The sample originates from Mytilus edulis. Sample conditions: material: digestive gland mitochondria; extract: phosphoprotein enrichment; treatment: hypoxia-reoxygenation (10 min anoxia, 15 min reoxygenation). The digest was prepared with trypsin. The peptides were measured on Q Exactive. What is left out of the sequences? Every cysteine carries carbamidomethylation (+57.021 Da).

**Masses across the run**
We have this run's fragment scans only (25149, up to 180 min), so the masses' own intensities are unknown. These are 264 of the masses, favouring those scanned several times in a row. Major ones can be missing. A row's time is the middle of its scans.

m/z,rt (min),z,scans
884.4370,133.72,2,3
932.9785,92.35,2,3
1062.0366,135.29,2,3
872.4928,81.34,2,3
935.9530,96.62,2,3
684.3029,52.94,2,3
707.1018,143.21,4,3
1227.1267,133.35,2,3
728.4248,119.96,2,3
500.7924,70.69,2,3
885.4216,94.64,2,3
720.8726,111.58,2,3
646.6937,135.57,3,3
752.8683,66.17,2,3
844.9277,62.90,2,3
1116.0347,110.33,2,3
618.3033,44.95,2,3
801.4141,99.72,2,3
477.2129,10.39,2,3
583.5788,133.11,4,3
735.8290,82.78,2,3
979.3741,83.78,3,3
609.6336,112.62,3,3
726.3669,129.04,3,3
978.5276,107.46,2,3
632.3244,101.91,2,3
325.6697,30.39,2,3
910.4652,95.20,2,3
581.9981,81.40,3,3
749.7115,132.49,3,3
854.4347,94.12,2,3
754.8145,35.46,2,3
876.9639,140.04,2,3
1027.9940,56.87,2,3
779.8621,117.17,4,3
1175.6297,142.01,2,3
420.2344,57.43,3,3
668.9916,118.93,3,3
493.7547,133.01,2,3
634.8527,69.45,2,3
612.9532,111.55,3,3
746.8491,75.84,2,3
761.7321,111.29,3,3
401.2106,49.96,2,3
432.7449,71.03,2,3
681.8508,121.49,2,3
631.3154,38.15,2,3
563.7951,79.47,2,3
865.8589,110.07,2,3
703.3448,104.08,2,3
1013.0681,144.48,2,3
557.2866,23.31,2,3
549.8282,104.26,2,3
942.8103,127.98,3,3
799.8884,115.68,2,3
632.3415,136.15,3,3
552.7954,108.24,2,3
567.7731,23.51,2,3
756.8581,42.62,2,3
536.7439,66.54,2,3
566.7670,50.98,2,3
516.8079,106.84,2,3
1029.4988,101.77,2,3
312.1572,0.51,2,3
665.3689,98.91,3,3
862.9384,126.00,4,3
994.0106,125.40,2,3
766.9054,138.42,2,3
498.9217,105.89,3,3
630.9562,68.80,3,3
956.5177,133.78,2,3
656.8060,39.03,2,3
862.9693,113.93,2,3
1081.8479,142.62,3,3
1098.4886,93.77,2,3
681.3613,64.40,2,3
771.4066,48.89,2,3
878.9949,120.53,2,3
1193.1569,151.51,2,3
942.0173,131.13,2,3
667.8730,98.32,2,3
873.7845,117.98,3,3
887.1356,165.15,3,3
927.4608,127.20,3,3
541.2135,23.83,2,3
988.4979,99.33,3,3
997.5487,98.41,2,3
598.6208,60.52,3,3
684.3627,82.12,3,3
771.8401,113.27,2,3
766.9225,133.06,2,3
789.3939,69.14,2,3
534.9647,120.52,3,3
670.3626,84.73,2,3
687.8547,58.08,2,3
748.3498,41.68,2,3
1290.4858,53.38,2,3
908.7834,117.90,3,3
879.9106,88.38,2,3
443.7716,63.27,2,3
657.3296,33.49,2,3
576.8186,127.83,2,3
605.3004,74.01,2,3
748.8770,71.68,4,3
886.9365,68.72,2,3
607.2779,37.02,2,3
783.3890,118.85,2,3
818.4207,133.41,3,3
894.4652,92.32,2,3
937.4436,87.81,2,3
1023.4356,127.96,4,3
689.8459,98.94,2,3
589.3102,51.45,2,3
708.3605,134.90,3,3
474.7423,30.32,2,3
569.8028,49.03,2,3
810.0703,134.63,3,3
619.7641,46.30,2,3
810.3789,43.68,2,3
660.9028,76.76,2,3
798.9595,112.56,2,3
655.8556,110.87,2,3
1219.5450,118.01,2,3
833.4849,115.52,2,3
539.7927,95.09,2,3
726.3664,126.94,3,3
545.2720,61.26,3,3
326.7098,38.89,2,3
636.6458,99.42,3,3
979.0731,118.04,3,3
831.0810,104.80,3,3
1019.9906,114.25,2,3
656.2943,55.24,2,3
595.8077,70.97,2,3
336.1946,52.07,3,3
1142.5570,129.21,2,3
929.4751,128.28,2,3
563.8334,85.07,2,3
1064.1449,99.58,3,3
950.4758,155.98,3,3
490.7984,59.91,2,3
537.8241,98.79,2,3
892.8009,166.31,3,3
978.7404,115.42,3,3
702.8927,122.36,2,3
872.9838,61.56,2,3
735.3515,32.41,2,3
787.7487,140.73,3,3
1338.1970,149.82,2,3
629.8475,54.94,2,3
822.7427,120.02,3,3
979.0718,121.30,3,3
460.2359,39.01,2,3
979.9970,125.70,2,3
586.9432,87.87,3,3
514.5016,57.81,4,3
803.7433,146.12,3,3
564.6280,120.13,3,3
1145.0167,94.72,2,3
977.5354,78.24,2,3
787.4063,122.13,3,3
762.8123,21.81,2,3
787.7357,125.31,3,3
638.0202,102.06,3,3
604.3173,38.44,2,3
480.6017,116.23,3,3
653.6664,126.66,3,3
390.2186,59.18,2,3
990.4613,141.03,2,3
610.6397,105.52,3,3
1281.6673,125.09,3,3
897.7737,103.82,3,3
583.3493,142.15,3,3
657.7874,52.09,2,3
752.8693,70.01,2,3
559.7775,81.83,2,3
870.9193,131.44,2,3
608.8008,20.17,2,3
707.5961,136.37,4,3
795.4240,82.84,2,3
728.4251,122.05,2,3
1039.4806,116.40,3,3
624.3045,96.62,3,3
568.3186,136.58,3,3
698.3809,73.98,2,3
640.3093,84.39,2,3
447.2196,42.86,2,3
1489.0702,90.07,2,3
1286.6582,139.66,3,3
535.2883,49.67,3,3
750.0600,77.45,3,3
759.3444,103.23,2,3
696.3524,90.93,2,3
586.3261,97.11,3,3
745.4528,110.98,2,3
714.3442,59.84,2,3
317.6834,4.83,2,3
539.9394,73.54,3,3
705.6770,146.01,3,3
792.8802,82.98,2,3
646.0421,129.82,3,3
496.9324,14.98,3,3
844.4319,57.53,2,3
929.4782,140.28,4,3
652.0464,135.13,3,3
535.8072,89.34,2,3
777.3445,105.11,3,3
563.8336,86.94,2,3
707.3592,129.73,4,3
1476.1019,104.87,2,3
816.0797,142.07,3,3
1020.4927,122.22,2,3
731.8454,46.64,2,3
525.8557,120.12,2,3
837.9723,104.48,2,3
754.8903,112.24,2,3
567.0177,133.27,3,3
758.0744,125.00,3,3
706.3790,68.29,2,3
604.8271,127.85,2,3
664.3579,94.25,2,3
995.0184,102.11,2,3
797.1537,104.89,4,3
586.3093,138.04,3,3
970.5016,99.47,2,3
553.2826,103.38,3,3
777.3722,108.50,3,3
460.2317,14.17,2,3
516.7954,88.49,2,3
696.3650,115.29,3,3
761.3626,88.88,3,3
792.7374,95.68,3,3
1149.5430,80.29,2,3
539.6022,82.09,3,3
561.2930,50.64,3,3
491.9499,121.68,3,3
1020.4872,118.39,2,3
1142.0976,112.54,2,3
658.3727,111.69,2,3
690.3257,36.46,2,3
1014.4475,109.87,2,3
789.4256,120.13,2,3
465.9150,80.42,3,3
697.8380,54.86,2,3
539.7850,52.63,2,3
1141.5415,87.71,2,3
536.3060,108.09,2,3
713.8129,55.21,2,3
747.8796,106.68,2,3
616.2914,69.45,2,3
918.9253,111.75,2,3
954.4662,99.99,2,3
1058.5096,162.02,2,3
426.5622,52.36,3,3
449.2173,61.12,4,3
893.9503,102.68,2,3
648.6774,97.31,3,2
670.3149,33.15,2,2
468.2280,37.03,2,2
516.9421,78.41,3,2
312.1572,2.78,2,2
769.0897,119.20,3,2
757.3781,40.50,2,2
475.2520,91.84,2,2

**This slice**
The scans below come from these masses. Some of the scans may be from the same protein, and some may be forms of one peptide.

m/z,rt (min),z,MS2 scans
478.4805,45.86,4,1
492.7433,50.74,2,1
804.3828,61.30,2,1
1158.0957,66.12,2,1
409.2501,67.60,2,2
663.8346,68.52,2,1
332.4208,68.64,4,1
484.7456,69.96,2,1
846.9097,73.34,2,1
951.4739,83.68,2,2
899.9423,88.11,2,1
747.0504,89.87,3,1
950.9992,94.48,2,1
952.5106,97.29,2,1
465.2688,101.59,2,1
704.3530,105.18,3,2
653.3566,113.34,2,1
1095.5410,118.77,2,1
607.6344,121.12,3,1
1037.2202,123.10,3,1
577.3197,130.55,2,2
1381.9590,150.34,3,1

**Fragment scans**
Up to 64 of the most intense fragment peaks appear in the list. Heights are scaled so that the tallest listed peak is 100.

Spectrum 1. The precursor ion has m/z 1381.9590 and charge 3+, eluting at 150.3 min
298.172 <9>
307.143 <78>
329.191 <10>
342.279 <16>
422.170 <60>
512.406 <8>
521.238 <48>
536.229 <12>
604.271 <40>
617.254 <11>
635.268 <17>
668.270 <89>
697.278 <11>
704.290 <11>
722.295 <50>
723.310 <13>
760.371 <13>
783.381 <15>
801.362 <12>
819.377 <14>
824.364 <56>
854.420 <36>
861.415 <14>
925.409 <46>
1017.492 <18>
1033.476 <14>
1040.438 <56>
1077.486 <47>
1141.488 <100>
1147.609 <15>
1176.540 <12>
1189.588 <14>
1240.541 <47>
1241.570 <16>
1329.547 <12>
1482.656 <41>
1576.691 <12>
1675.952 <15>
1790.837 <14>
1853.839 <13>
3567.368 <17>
Leading candidate: ADPTSYSPLTDNLEAYLQFYENQNQVTDTGVM[Oxidation]VDCK selected as M+1
Match confidence: 70%
Alternatives: ADPTSYSPLTDN[Deamidated]LEAYLQFYENQNQVTDTGVM[Oxidation]VDCK (15%)
Protein: ATP1B (MEDL_16794, A0A8S3R2X9)
Annotated peaks for the first candidate: 307.143 is y2, 422.170 is y3, 521.238 is y4, 604.271 is y5-CH4SO, 617.254 is b6-H2O, 635.268 is b6, 668.270 is y5, 704.290 is b7-H2O, 722.295 is b7, 824.364 is y7, 861.415 is y8-CH4SO, 925.409 is y8, 1033.476 is b10, 1040.438 is y9, 1077.486 is y10-CH4SO, 1141.488 is y10, 1240.541 is y11, 1482.656 is y13

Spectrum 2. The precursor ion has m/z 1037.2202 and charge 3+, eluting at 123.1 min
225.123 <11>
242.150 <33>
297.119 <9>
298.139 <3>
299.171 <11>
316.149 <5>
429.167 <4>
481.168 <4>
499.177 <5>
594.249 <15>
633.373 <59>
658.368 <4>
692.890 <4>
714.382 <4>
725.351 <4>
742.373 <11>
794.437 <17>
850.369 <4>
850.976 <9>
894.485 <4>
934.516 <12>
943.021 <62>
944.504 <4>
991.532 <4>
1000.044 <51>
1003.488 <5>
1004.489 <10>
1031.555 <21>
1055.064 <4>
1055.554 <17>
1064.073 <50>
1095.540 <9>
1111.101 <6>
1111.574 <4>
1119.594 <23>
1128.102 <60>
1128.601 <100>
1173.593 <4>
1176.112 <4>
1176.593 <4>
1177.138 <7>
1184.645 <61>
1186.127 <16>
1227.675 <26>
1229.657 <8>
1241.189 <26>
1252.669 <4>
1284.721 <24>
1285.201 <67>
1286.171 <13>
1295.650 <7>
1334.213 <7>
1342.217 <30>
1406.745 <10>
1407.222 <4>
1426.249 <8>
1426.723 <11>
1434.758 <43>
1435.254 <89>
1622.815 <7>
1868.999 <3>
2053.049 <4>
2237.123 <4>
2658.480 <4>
Leading candidate: LQGQDSLLQQNPSLGFRPVPSVDMTLIR
Match confidence: 98%
Protein: ATP1B (MEDL_16794, A0A8S3R2X9)
Annotated peaks: 225.123 is b2-NH3, 242.150 is b2, 298.139 is int(DSL-H2O), 299.171 is b3, 316.149 is int(DSL), 633.373 is y5, 658.368 is int(PSLGFR), 714.382 is a7, 725.351 is b7-NH3, 742.373 is b7, 794.437 is y14++, 850.976 is y15++, 943.021 is y17++, 991.532 is y18-NH3++, 1000.044 is y18++, 1031.555 is y9, 1055.064 is y19-H2O++, 1055.554 is y19-NH3++, 1064.073 is y19++, 1111.574 is b10, 1119.594 is y20-NH3++, 1128.102 is y20++, 1128.601 is y20++ iso1, 1184.645 is y21++, 1227.675 is y11, 1241.189 is y22++, 1295.650 is b24-H2O++, 1342.217 is y24++, 1426.249 is y26-NH3++, 1434.758 is y26++, 1435.254 is y26++ iso1

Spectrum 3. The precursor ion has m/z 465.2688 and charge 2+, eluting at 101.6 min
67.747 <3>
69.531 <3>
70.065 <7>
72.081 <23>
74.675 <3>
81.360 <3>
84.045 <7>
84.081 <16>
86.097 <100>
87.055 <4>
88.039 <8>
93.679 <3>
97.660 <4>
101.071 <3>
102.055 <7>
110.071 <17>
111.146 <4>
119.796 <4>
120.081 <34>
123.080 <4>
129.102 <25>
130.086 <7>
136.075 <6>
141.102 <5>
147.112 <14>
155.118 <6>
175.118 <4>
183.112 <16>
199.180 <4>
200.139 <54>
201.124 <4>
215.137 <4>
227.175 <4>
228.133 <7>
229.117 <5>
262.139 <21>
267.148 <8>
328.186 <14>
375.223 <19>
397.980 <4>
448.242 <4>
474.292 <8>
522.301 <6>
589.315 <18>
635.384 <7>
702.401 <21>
Leading candidate: NLLDVIDK
Match confidence: 99%
Protein: non-specific protein-tyrosine kinase (MEDL_32141, A0A8S3SKQ3)
Annotated peaks: 72.081 is V immonium, 84.081 is K-NH3 immonium, 86.097 is L/I immonium, 87.055 is a1, 88.039 is D immonium, 129.102 is y1-H2O, 130.086 is y1-NH3, 147.112 is y1, 199.180 is int(LL-CO), 200.139 is a2, 201.124 is int(LD-CO), 227.175 is int(LL), 228.133 is b2, 229.117 is int(LD), 262.139 is y2, 328.186 is int(LDV), 375.223 is y3, 474.292 is y4, 589.315 is y5, 702.401 is y6

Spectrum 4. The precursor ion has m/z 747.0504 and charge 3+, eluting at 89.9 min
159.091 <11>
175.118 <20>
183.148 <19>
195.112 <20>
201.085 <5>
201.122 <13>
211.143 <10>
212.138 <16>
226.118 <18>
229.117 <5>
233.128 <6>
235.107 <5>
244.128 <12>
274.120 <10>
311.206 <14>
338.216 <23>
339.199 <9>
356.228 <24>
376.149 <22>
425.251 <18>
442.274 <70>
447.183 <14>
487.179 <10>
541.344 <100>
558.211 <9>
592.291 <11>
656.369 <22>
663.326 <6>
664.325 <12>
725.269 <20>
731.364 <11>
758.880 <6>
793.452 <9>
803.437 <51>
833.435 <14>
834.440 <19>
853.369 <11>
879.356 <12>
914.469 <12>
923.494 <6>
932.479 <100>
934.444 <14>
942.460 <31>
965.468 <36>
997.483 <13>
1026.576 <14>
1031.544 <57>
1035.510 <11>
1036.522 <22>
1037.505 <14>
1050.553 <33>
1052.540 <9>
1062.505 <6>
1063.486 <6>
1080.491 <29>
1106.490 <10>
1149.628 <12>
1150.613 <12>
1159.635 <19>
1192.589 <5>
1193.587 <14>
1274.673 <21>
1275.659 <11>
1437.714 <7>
Leading candidate: KVQPYDAYDKVEFDVPIGR
Match confidence: 99%
Protein: Complex I-49kD (MEDL_26464, A0A8S3RW55)
Annotated peaks: 175.118 is y1, 201.122 is int(VE-CO), 211.143 is b2-NH3, 226.118 is int(QP), 229.117 is int(VE), 235.107 is int(AY), 244.128 is int(DK), 338.216 is b3-H2O, 339.199 is b3-NH3, 356.228 is b3, 376.149 is int(PYD), 425.251 is y4-NH3, 442.274 is y4, 447.183 is int(PYDA), 541.344 is y5, 656.369 is y6, 725.269 is int(PYDAYD), 731.364 is b6, 803.437 is y7, 914.469 is y8-H2O, 932.479 is y8, 942.460 is y16++, 965.468 is b8, 997.483 is y17-H2O++, 1031.544 is y9, 1080.491 is b9, 1159.635 is y10, 1274.673 is y11, 1437.714 is y12

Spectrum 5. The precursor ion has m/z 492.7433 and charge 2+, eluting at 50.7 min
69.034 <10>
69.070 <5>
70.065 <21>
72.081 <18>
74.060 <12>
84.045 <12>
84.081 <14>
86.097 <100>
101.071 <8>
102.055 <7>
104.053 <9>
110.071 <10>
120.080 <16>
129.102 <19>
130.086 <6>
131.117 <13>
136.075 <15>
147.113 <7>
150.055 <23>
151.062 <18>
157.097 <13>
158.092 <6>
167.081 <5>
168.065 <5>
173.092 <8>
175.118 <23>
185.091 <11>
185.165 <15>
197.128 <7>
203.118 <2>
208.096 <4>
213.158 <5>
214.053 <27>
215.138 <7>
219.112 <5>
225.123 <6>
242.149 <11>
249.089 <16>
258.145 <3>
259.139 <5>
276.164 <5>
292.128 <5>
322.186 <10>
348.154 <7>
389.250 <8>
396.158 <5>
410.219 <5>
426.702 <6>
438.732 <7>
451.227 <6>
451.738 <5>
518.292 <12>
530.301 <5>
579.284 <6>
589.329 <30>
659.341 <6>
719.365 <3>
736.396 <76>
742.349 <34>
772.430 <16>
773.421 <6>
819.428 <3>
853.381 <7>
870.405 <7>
Leading candidate: TM[Oxidation]FAEITR
Match confidence: 99%
Protein: Complex I-49kD (MEDL_26464, A0A8S3RW55)
Annotated peaks: 74.060 is a1, 84.045 is E-H2O immonium, 86.097 is L/I immonium, 102.055 is E immonium, 104.053 is M immonium, 120.080 is F immonium, 158.092 is y1-NH3, 175.118 is y1, 185.091 is b2-CH4SO, 197.128 is int(IT-H2O), 215.138 is int(IT), 219.112 is int(FA), 249.089 is b2, 259.139 is y2-NH3, 276.164 is y2, 348.154 is int(FAE), 389.250 is y3, 396.158 is b3, 518.292 is y4, 589.329 is y5, 719.365 is y6-NH3, 736.396 is y6, 819.428 is y7-CH4SO

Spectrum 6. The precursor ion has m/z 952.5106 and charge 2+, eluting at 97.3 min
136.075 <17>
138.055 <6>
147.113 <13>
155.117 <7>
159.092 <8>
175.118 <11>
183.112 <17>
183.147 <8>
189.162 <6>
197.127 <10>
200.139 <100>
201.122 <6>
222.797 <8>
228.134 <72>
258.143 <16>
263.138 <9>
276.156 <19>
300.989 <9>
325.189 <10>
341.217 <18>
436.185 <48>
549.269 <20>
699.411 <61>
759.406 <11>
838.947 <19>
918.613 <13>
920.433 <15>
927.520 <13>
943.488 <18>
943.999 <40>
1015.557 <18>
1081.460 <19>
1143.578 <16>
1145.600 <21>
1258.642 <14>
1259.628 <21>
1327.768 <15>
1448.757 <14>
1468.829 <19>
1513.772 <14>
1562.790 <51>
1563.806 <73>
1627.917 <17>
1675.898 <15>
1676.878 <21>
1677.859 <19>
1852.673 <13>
Leading candidate: NILNGTVFREPILCEK selected as M+1
Match confidence: 90%
Protein: Isocitrate dehydrogenase [NADP] (MEDL_67662, A0A8S3VHW6)
Annotated peaks: 147.113 is y1, 183.112 is int(TV-H2O), 200.139 is a2, 201.122 is int(TV), 228.134 is b2, 258.143 is y2-H2O, 276.156 is y2, 341.217 is b3, 436.185 is y3, 549.269 is y4, 759.406 is y6, 943.488 is prec-NH3++, 1015.557 is b9, 1448.757 is y12, 1562.790 is y13, 1563.806 is y13 iso1, 1675.898 is y14

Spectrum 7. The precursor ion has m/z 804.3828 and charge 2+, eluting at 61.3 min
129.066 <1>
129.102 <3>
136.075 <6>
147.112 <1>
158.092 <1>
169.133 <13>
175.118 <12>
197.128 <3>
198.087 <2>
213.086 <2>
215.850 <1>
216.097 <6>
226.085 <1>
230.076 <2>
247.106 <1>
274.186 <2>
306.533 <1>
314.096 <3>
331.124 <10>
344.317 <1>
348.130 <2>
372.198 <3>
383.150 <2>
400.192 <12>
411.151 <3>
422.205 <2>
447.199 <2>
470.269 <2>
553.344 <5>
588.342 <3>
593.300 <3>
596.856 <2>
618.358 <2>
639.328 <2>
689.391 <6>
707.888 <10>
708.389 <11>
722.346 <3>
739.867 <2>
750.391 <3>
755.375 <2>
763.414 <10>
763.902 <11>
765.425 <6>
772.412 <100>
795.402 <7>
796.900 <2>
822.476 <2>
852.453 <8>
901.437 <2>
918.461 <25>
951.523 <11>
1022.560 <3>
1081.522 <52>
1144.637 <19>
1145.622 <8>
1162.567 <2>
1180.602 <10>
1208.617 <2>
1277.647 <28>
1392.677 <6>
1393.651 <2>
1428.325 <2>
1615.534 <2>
Leading candidate: TNDPVYDNTTNVVR
Match confidence: 99%
Protein: non-specific protein-tyrosine kinase (MEDL_32141, A0A8S3SKQ3)
Annotated peaks: 136.075 is Y immonium, 158.092 is y1-NH3, 175.118 is y1, 198.087 is b2-H2O, 216.097 is b2, 274.186 is y2, 314.096 is b3-NH3, 331.124 is b3, 411.151 is b4-NH3, 470.269 is y4-NH3, 588.342 is y5, 639.328 is y11++, 689.391 is y6, 901.437 is y8-NH3, 918.461 is y8, 1081.522 is y9, 1180.602 is y10, 1277.647 is y11, 1392.677 is y12

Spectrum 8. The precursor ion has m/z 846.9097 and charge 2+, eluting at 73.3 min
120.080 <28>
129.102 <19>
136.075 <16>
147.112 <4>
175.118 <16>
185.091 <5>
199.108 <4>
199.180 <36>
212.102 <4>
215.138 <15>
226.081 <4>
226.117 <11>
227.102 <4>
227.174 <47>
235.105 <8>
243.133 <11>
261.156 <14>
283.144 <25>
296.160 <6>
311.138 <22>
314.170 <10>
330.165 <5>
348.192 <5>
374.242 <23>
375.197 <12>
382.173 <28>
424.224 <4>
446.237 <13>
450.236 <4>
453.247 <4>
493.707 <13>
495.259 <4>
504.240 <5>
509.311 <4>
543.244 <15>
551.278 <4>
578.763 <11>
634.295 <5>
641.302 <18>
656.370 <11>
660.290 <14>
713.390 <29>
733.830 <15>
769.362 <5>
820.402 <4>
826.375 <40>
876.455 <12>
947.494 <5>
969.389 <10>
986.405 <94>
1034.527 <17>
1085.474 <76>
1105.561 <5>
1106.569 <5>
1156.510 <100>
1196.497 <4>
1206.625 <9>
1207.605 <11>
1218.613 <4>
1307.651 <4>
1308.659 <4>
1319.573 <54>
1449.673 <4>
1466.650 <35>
Leading candidate: LLFYAVCGQHEAER
Match confidence: 99%
Protein: ACP6 (MEDL_33245, A0A8S3SM56)
Annotated peaks: 120.080 is F immonium, 136.075 is Y immonium, 175.118 is y1, 199.180 is a2, 227.174 is b2, 235.105 is int(YA), 261.156 is int(LF), 283.144 is int(FY-CO), 311.138 is int(FY), 374.242 is b3, 375.197 is y3, 382.173 is int(FYA), 424.224 is int(LFY), 493.707 is y8++, 495.259 is int(LFYA), 504.240 is y4, 543.244 is y9++, 578.763 is y10++, 641.302 is y5, 660.290 is y11++, 733.830 is y12++, 769.362 is y6, 826.375 is y7, 969.389 is y8-NH3, 986.405 is y8, 1085.474 is y9, 1156.510 is y10, 1319.573 is y11, 1466.650 is y12

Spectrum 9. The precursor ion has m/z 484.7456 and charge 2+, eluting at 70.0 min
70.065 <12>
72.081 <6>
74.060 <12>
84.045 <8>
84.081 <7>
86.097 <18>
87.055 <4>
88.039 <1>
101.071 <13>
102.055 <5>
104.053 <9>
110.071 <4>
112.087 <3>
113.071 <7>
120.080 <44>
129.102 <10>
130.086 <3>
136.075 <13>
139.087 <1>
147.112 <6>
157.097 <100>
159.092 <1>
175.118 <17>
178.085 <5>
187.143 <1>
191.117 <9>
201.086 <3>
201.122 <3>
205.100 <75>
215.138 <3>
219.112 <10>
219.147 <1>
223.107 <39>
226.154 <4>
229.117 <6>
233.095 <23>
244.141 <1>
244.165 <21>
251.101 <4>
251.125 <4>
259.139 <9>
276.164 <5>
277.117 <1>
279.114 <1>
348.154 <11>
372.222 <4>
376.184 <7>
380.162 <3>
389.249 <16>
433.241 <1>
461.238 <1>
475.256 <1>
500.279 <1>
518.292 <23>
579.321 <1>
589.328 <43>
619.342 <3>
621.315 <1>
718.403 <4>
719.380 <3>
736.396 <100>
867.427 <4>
Against scan 5, the neutral mass is about 16.00 Da lighter. Shared peaks include that scan's y1, y2, y3, y4, y5 and y6. Shifted by that mass: that scan's b2 to 233.095, b3 to 380.162.
Leading candidate: TMFAEITR
Match confidence: 99%
Protein: Complex I-49kD (MEDL_26464, A0A8S3RW55)
Annotated peaks: 74.060 is a1, 84.045 is E-H2O immonium, 86.097 is L/I immonium, 102.055 is E immonium, 104.053 is M immonium, 112.087 is R-NH3 immonium, 120.080 is F immonium, 175.118 is y1, 187.143 is int(IT-CO), 191.117 is int(FA-CO), 201.086 is int(AE), 205.100 is a2, 215.138 is int(IT), 219.112 is int(FA), 233.095 is b2, 259.139 is y2-NH3, 276.164 is y2, 279.114 is int(MF), 348.154 is int(FAE), 372.222 is y3-NH3, 380.162 is b3, 389.249 is y3, 461.238 is int(FAEI), 500.279 is y4-H2O, 518.292 is y4, 589.328 is y5, 736.396 is y6

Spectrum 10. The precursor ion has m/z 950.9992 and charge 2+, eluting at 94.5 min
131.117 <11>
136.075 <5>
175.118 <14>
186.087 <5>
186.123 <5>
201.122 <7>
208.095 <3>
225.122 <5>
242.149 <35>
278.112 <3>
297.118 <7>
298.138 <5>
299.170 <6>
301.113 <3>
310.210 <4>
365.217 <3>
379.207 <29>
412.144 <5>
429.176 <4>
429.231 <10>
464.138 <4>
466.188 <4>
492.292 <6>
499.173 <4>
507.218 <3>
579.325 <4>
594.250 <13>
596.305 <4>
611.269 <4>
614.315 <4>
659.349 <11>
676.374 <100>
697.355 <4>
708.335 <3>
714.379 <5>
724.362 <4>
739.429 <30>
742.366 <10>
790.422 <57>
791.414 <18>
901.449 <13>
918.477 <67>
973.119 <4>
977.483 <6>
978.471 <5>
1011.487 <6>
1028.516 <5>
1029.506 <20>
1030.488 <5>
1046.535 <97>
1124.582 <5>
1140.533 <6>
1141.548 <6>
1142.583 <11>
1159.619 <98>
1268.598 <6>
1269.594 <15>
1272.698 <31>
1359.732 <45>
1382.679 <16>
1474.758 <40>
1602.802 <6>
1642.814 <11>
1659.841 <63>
Against scan 2, this peptide measures about 1208.65 Da lighter. The peaks in common include that scan's b2, b3 and b7.
Leading candidate: LQGQDSLLQQNPSLGFR
Match confidence: 99%
Protein: ATP1B (MEDL_16794, A0A8S3R2X9)
Annotated peaks: 175.118 is y1, 186.087 is int(QG), 201.122 is int(SL), 225.122 is b2-NH3, 242.149 is b2, 299.170 is b3, 301.113 is int(GQD), 379.207 is y3, 429.231 is int(DSLL), 492.292 is y4, 579.325 is y5, 611.269 is b6-H2O, 659.349 is y6-NH3, 676.374 is y6, 714.379 is a7, 724.362 is b7-H2O, 742.366 is b7, 790.422 is y7, 901.449 is y8-NH3, 918.477 is y8, 1028.516 is y9-H2O, 1029.506 is y9-NH3, 1046.535 is y9, 1142.583 is y10-NH3, 1159.619 is y10, 1272.698 is y11, 1359.732 is y12, 1474.758 is y13, 1602.802 is y14, 1642.814 is y15-NH3, 1659.841 is y15

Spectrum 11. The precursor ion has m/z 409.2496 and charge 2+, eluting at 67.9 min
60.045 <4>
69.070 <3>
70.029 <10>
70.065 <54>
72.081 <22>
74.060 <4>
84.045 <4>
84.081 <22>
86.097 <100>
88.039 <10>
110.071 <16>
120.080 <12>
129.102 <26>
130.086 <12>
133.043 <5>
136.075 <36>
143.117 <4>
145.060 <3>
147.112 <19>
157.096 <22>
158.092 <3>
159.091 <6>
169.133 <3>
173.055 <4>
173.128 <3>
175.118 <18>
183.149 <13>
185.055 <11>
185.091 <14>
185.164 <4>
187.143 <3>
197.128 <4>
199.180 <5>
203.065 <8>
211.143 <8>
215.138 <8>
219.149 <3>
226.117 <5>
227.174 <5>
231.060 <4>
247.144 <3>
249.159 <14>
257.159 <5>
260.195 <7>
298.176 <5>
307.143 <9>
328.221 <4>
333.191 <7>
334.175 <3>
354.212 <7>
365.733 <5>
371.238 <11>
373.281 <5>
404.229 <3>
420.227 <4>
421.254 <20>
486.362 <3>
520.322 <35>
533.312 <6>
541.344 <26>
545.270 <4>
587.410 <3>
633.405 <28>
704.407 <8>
Leading candidate: SPLVFVR
Match confidence: 99%
Protein: ATP1B (MEDL_16794, A0A8S3R2X9)
Annotated peaks: 60.045 is a1, 70.065 is P immonium, 72.081 is V immonium, 86.097 is L/I immonium, 120.080 is F immonium, 157.096 is a2, 158.092 is y1-NH3, 175.118 is y1, 183.149 is int(PL-CO), 185.091 is b2, 211.143 is int(PL), 219.149 is int(VF-CO), 247.144 is int(VF), 257.159 is y2-NH3, 298.176 is b3, 365.733 is y6++, 404.229 is y3-NH3, 421.254 is y3, 520.322 is y4, 633.405 is y5

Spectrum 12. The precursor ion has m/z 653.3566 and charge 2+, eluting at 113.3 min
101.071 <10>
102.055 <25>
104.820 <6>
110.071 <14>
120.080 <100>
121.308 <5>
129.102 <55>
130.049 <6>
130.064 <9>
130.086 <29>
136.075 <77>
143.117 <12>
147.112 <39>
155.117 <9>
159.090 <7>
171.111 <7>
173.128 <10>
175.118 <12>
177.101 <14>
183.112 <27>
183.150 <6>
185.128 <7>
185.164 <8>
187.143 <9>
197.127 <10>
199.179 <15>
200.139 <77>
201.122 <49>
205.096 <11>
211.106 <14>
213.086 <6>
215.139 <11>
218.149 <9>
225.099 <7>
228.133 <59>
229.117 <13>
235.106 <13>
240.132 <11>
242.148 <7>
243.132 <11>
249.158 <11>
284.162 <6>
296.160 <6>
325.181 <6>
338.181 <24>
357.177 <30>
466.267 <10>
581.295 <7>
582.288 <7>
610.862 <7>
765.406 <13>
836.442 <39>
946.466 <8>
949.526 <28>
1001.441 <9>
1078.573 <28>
Leading candidate: NLELAALDTFAK
Match confidence: 99%
Protein: PLG (MEDL_60655, A0A8S3V2C5)
Annotated peaks: 102.055 is E immonium, 120.080 is F immonium, 129.102 is y1-H2O, 130.086 is y1-NH3, 147.112 is y1, 185.128 is int(LA), 200.139 is a2, 201.122 is y2-NH3, 211.106 is b2-NH3, 215.139 is int(LE-CO), 218.149 is y2, 228.133 is b2, 229.117 is int(LD), 243.132 is int(LE), 357.177 is b3, 466.267 is y4, 581.295 is y5, 765.406 is y7, 836.442 is y8, 949.526 is y9, 1078.573 is y10

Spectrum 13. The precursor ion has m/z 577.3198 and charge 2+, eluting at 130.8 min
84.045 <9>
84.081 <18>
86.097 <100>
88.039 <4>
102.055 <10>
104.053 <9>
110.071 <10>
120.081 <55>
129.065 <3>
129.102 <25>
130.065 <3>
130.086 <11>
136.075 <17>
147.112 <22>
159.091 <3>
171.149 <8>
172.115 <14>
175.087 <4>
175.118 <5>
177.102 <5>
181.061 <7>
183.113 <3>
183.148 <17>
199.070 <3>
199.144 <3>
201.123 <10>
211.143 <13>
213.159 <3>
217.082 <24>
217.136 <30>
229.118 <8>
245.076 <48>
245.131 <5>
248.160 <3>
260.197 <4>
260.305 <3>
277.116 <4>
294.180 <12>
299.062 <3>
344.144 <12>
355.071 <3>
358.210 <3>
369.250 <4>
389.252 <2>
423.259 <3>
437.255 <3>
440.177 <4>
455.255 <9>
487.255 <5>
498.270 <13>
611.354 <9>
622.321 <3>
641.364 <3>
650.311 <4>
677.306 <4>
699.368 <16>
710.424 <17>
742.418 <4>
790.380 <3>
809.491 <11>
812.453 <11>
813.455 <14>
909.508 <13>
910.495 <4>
Leading candidate: unassigned

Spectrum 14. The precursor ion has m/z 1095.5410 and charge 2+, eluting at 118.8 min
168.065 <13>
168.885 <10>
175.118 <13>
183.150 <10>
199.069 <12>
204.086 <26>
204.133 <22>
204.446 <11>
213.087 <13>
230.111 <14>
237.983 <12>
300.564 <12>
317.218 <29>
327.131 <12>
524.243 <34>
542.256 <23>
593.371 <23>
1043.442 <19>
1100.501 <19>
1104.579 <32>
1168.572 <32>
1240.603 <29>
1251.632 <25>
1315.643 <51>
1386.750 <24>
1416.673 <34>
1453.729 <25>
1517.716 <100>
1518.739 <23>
Leading candidate: GGSTSGLLTTYGQDQMYLLGK
Match confidence: 90%
Protein: ACP6 (MEDL_33245, A0A8S3SM56)
Annotated peaks: 204.133 is y2, 317.218 is y3, 542.256 is b7-H2O, 593.371 is y5, 1315.643 is y11, 1416.673 is y12, 1517.716 is y13

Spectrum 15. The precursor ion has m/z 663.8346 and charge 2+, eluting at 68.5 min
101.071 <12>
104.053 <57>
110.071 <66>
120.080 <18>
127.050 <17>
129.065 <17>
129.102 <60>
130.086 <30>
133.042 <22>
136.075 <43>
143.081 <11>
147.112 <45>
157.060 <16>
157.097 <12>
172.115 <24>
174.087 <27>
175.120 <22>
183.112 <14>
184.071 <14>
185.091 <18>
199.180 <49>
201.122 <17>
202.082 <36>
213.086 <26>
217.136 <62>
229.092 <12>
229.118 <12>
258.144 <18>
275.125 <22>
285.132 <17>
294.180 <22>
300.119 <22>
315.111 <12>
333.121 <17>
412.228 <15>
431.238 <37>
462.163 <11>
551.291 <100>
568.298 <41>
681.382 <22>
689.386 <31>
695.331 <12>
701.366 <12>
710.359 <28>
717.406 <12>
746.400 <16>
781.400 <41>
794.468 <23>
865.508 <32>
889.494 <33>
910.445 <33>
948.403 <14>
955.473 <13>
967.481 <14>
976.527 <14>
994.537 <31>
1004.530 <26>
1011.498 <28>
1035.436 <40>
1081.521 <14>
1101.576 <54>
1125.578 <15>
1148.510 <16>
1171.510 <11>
Leading candidate: NSMEALIHHFK
Match confidence: 99%
Protein: Complex I-49kD (MEDL_26464, A0A8S3RW55)
Annotated peaks: 104.053 is M immonium, 110.071 is H immonium, 120.080 is F immonium, 129.102 is y1-H2O, 130.086 is y1-NH3, 147.112 is y1, 174.087 is a2, 184.071 is b2-H2O, 202.082 is b2, 294.180 is y2, 315.111 is b3-H2O, 333.121 is b3, 431.238 is y3, 462.163 is b4, 568.298 is y4, 681.382 is y5, 794.468 is y6, 865.508 is y7, 976.527 is y8-H2O, 994.537 is y8, 1125.578 is y9

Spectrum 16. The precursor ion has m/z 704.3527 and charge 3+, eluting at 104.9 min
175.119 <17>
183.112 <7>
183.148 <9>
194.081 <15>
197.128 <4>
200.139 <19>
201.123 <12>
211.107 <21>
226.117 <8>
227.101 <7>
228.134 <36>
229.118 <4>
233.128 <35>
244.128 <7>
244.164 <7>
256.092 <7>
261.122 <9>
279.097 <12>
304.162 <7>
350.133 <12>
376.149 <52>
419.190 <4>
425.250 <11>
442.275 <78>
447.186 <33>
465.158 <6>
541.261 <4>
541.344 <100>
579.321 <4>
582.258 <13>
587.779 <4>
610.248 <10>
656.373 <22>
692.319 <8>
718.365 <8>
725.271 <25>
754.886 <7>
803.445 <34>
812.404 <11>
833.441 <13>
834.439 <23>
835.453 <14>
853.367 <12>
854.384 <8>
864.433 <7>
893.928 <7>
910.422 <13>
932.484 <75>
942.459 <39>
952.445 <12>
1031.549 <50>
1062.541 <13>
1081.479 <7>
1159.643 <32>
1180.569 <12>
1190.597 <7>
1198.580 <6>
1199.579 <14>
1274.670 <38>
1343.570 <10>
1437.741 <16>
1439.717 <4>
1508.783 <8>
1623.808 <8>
Relative to scan 4, this peptide measures about 128.09 Da lighter. Shared peaks include that scan's y6, y7, y8, y9, y10, y11, y12 and y16++. Shifted by that mass: that scan's b3 to 228.134 (b2 here).
Leading candidate: VQPYDAYDKVEFDVPIGR
Match confidence: 99%
Protein: Complex I-49kD (MEDL_26464, A0A8S3RW55)
Annotated peaks: 175.119 is y1, 197.128 is int(VP), 200.139 is a2, 201.123 is int(VE-CO), 211.107 is b2-NH3, 226.117 is int(QP), 228.134 is b2, 229.118 is int(VE), 233.128 is int(PY-CO), 244.128 is int(DK), 261.122 is int(PY), 279.097 is int(YD), 350.133 is int(YDA), 376.149 is int(PYD), 425.250 is y4-NH3, 442.275 is y4, 447.186 is int(PYDA), 465.158 is int(DAYD), 541.344 is y5, 610.248 is int(PYDAY), 656.373 is y6, 725.271 is int(PYDAYD), 754.886 is y13++, 803.445 is y7, 812.404 is y14++, 893.928 is y15++, 932.484 is y8, 942.459 is y16++, 1031.549 is y9, 1159.643 is y10, 1274.670 is y11, 1437.741 is y12, 1508.783 is y13, 1623.808 is y14

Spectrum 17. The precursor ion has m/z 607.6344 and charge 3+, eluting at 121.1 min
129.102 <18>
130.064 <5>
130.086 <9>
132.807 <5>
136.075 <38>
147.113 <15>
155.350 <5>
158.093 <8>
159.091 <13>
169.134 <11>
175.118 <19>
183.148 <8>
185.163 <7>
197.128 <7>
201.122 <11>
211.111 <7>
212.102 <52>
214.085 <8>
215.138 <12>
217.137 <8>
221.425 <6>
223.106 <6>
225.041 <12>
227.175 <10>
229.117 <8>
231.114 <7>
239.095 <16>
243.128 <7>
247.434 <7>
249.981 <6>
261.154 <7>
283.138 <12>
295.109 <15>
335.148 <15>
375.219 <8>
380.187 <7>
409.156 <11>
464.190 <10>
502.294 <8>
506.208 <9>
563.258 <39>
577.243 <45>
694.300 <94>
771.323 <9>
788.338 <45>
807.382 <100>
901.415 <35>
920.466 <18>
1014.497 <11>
Leading candidate: FM[Oxidation]NPAPNILIMVECR
Match confidence: 99%
Protein: ATP1B (MEDL_16794, A0A8S3R2X9)
Annotated peaks: 158.093 is y1-NH3, 175.118 is y1, 201.122 is int(VE-CO), 212.102 is int(NP), 227.175 is int(IL), 229.117 is int(VE), 231.114 is b2-CH4SO, 283.138 is int(NPA), 295.109 is b2, 335.148 is y2, 409.156 is b3, 464.190 is y3, 506.208 is b4, 563.258 is y4, 577.243 is b5, 694.300 is y5, 788.338 is b7, 807.382 is y6, 901.415 is b8, 920.466 is y7, 1014.497 is b9

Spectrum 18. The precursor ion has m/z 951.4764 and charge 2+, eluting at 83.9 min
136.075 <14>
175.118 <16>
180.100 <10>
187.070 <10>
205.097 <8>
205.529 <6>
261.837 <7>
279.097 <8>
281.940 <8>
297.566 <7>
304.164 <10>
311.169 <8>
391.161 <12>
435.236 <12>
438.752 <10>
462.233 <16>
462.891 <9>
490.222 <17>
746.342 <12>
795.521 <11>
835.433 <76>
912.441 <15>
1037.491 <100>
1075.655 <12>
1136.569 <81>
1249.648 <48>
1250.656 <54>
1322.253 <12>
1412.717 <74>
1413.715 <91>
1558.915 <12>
Leading candidate: GEFGVYLVSDGTNKPYR
Match confidence: 99%
Protein: Complex I-49kD (MEDL_26464, A0A8S3RW55)
Annotated peaks: 136.075 is Y immonium, 175.118 is y1, 187.070 is b2, 205.097 is int(FG), 304.164 is int(FGV), 391.161 is b4, 435.236 is y3, 462.233 is a5, 490.222 is b5, 835.433 is y7, 1037.491 is y9, 1136.569 is y10, 1249.648 is y11, 1250.656 is y11 iso1, 1412.717 is y12, 1413.715 is y12 iso1

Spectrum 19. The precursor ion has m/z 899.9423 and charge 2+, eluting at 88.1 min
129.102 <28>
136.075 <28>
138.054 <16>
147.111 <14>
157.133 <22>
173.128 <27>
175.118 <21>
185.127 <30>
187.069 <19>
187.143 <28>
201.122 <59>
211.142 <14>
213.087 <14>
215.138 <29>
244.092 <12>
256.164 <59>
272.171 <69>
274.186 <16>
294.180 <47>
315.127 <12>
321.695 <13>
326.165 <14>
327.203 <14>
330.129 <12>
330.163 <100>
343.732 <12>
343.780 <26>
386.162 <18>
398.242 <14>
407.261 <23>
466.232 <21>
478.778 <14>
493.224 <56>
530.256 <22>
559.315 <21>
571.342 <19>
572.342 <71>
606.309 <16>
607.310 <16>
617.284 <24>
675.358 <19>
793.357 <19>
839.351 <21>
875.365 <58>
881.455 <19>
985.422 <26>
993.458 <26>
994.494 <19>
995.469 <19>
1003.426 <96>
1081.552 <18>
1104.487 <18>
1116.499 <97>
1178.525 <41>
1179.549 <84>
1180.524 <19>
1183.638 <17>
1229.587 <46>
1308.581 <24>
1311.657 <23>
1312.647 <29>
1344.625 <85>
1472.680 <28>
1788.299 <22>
Leading candidate: AIAAQDLLQEESEEPR
Match confidence: 99%
Protein: AP complex subunit sigma (MEDL_31912, A0A8S3SBZ8)
Annotated peaks: 157.133 is a2, 175.118 is y1, 185.127 is b2, 256.164 is b3, 272.171 is y2, 315.127 is int(AQD), 327.203 is b4, 386.162 is int(AAQD), 530.256 is y4, 617.284 is y5, 875.365 is y7, 985.422 is y8-H2O, 1003.426 is y8, 1116.499 is y9, 1229.587 is y10, 1344.625 is y11, 1472.680 is y12

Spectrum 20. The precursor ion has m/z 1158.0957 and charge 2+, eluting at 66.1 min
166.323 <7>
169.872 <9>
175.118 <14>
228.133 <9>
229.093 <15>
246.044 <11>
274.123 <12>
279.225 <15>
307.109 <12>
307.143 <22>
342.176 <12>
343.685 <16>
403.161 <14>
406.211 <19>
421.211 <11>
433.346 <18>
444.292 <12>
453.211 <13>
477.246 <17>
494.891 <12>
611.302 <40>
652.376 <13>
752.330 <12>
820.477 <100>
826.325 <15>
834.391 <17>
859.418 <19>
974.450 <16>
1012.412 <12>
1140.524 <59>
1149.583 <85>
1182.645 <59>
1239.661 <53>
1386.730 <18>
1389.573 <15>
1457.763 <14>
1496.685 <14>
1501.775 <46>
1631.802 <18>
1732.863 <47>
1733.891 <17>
Leading candidate: QVQNITMNFGPQHPAAHGVLR
Match confidence: 99%
Protein: Complex I-49kD (MEDL_26464, A0A8S3RW55)
Annotated peaks: 175.118 is y1, 228.133 is b2, 342.176 is int(VQN), 444.292 is y4, 453.211 is b4-NH3, 652.376 is y6, 820.477 is y8, 1149.583 is prec-NH3++, 1182.645 is y11, 1239.661 is y12, 1386.730 is y13, 1631.802 is y15, 1732.863 is y16

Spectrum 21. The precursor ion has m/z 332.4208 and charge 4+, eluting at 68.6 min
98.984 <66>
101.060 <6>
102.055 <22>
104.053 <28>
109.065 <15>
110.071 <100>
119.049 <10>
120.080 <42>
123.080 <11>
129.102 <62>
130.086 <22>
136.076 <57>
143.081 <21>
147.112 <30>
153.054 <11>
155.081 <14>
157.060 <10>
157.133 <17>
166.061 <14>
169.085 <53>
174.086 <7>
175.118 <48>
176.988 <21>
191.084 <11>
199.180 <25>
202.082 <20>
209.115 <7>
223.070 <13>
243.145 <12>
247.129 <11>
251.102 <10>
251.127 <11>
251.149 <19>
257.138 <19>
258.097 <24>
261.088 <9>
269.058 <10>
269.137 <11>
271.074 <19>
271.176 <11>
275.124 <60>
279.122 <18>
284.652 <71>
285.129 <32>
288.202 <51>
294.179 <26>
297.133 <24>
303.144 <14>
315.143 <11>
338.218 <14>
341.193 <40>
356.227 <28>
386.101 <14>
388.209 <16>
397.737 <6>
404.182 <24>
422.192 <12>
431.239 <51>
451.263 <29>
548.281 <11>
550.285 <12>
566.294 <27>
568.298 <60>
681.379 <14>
The same neutral mass as scan 15, at another charge and at about the same time. Shared peaks include that scan's b2, y1, y2, y3, y4 and y5.
Leading candidate: NSMEALIHHFK
Match confidence: 99%
Protein: Complex I-49kD (MEDL_26464, A0A8S3RW55)
Annotated peaks: 102.055 is E immonium, 104.053 is M immonium, 110.071 is H immonium, 120.080 is F immonium, 129.102 is y1-H2O, 130.086 is y1-NH3, 147.112 is y1, 174.086 is a2, 202.082 is b2, 284.652 is y4++, 294.179 is y2, 341.193 is y5++, 388.209 is int(IHH), 397.737 is y6++, 422.192 is int(HHF), 431.239 is y3, 550.285 is y4-H2O, 568.298 is y4, 681.379 is y5

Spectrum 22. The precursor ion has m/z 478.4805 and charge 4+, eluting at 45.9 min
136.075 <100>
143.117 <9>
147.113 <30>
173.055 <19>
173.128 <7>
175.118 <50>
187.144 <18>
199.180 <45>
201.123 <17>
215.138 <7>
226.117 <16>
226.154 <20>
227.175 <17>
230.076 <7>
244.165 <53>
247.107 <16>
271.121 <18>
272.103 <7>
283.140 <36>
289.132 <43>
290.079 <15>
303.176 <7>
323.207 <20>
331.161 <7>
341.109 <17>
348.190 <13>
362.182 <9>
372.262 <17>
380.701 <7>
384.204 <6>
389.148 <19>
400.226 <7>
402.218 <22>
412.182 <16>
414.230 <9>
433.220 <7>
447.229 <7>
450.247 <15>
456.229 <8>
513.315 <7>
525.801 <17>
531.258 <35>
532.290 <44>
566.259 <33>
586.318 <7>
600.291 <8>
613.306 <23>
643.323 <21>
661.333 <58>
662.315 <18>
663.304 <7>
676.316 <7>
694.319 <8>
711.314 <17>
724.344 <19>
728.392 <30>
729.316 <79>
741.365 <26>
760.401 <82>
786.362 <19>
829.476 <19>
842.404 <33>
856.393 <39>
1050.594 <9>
Leading candidate: CKLEYEGDGVVECKPK
Match confidence: 99%
Protein: PLG (MEDL_60655, A0A8S3V2C5)
Annotated peaks: 136.075 is Y immonium, 147.113 is y1, 173.055 is int(GD), 226.154 is y2-H2O, 230.076 is int(GDG), 244.165 is y2, 271.121 is b2-H2O, 272.103 is b2-NH3, 289.132 is b2, 290.079 is int(EC), 372.262 is y3, 380.701 is y6++, 384.204 is b3-H2O, 389.148 is int(VEC), 402.218 is b3, 412.182 is b6++, 531.258 is b4, 532.290 is y4, 600.291 is y11-H2O++, 643.323 is y5-H2O, 661.333 is y5, 676.316 is b5-H2O, 694.319 is b5, 760.401 is y6

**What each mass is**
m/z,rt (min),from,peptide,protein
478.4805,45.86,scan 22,CKLEYEGDGVVECKPK,PLG (A0A8S3V2C5)
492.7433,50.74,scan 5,TM[Oxidation]FAEITR,Complex I-49kD (A0A8S3RW55)
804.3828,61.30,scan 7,TNDPVYDNTTNVVR,non-specific protein-tyrosine kinase (A0A8S3SKQ3)
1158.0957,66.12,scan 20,QVQNITMNFGPQHPAAHGVLR,Complex I-49kD (A0A8S3RW55)
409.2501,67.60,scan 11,SPLVFVR,ATP1B (A0A8S3R2X9)
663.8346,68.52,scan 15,NSMEALIHHFK,Complex I-49kD (A0A8S3RW55)
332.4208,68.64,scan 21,NSMEALIHHFK,Complex I-49kD (A0A8S3RW55)
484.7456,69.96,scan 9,TMFAEITR,Complex I-49kD (A0A8S3RW55)
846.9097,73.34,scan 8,LLFYAVCGQHEAER,ACP6 (A0A8S3SM56)
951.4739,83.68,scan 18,GEFGVYLVSDGTNKPYR,Complex I-49kD (A0A8S3RW55)
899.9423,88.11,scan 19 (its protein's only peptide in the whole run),AIAAQDLLQEESEEPR,AP complex subunit sigma (A0A8S3SBZ8) (rests on one peptide)
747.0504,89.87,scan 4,KVQPYDAYDKVEFDVPIGR,Complex I-49kD (A0A8S3RW55)
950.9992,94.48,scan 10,LQGQDSLLQQNPSLGFR,ATP1B (A0A8S3R2X9)
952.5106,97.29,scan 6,NILNGTVFREPILCEK selected as M+1,Isocitrate dehydrogenase [NADP] (A0A8S3VHW6)
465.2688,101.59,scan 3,NLLDVIDK,non-specific protein-tyrosine kinase (A0A8S3SKQ3)
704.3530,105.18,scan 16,VQPYDAYDKVEFDVPIGR,Complex I-49kD (A0A8S3RW55)
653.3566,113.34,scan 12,NLELAALDTFAK,PLG (A0A8S3V2C5)
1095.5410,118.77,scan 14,GGSTSGLLTTYGQDQMYLLGK,ACP6 (A0A8S3SM56)
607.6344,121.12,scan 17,FM[Oxidation]NPAPNILIMVECR,ATP1B (A0A8S3R2X9)
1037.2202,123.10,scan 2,LQGQDSLLQQNPSLGFRPVPSVDMTLIR,ATP1B (A0A8S3R2X9)
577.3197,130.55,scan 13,unknown,-
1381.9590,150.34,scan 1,ADPTSYSPLTDNLEAYLQFYENQNQVTDTGVM[Oxidation]VDCK selected as M+1 (uncertain),ATP1B (A0A8S3R2X9)

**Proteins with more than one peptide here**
- Scans 1, 2, 10, 11 and 17: 5 peptides of ATP1B (MEDL_16794, A0A8S3R2X9). These scans cover residues 85-112, 116-151 and 267-288 of its 312 residues.
- Scans 3 and 7: 2 peptides of non-specific protein-tyrosine kinase (MEDL_32141, A0A8S3SKQ3). These scans cover residues 1093-1106 and 1206-1213 of its 1219 residues.
- Scans 4, 5, 9, 15, 16, 18, 20 and 21: 6 peptides of Complex I-49kD (MEDL_26464, A0A8S3RW55). These scans cover residues 9-29, 105-112, 229-247, 298-308 and 330-346 of its 388 residues.
- Scans 8 and 14: 2 peptides of ACP6 (MEDL_33245, A0A8S3SM56). These scans cover residues 121-141 and 293-306 of its 459 residues.
- Scans 12 and 22: 2 peptides of PLG (MEDL_60655, A0A8S3V2C5). These scans cover residues 453-464 and 716-731 of its 973 residues.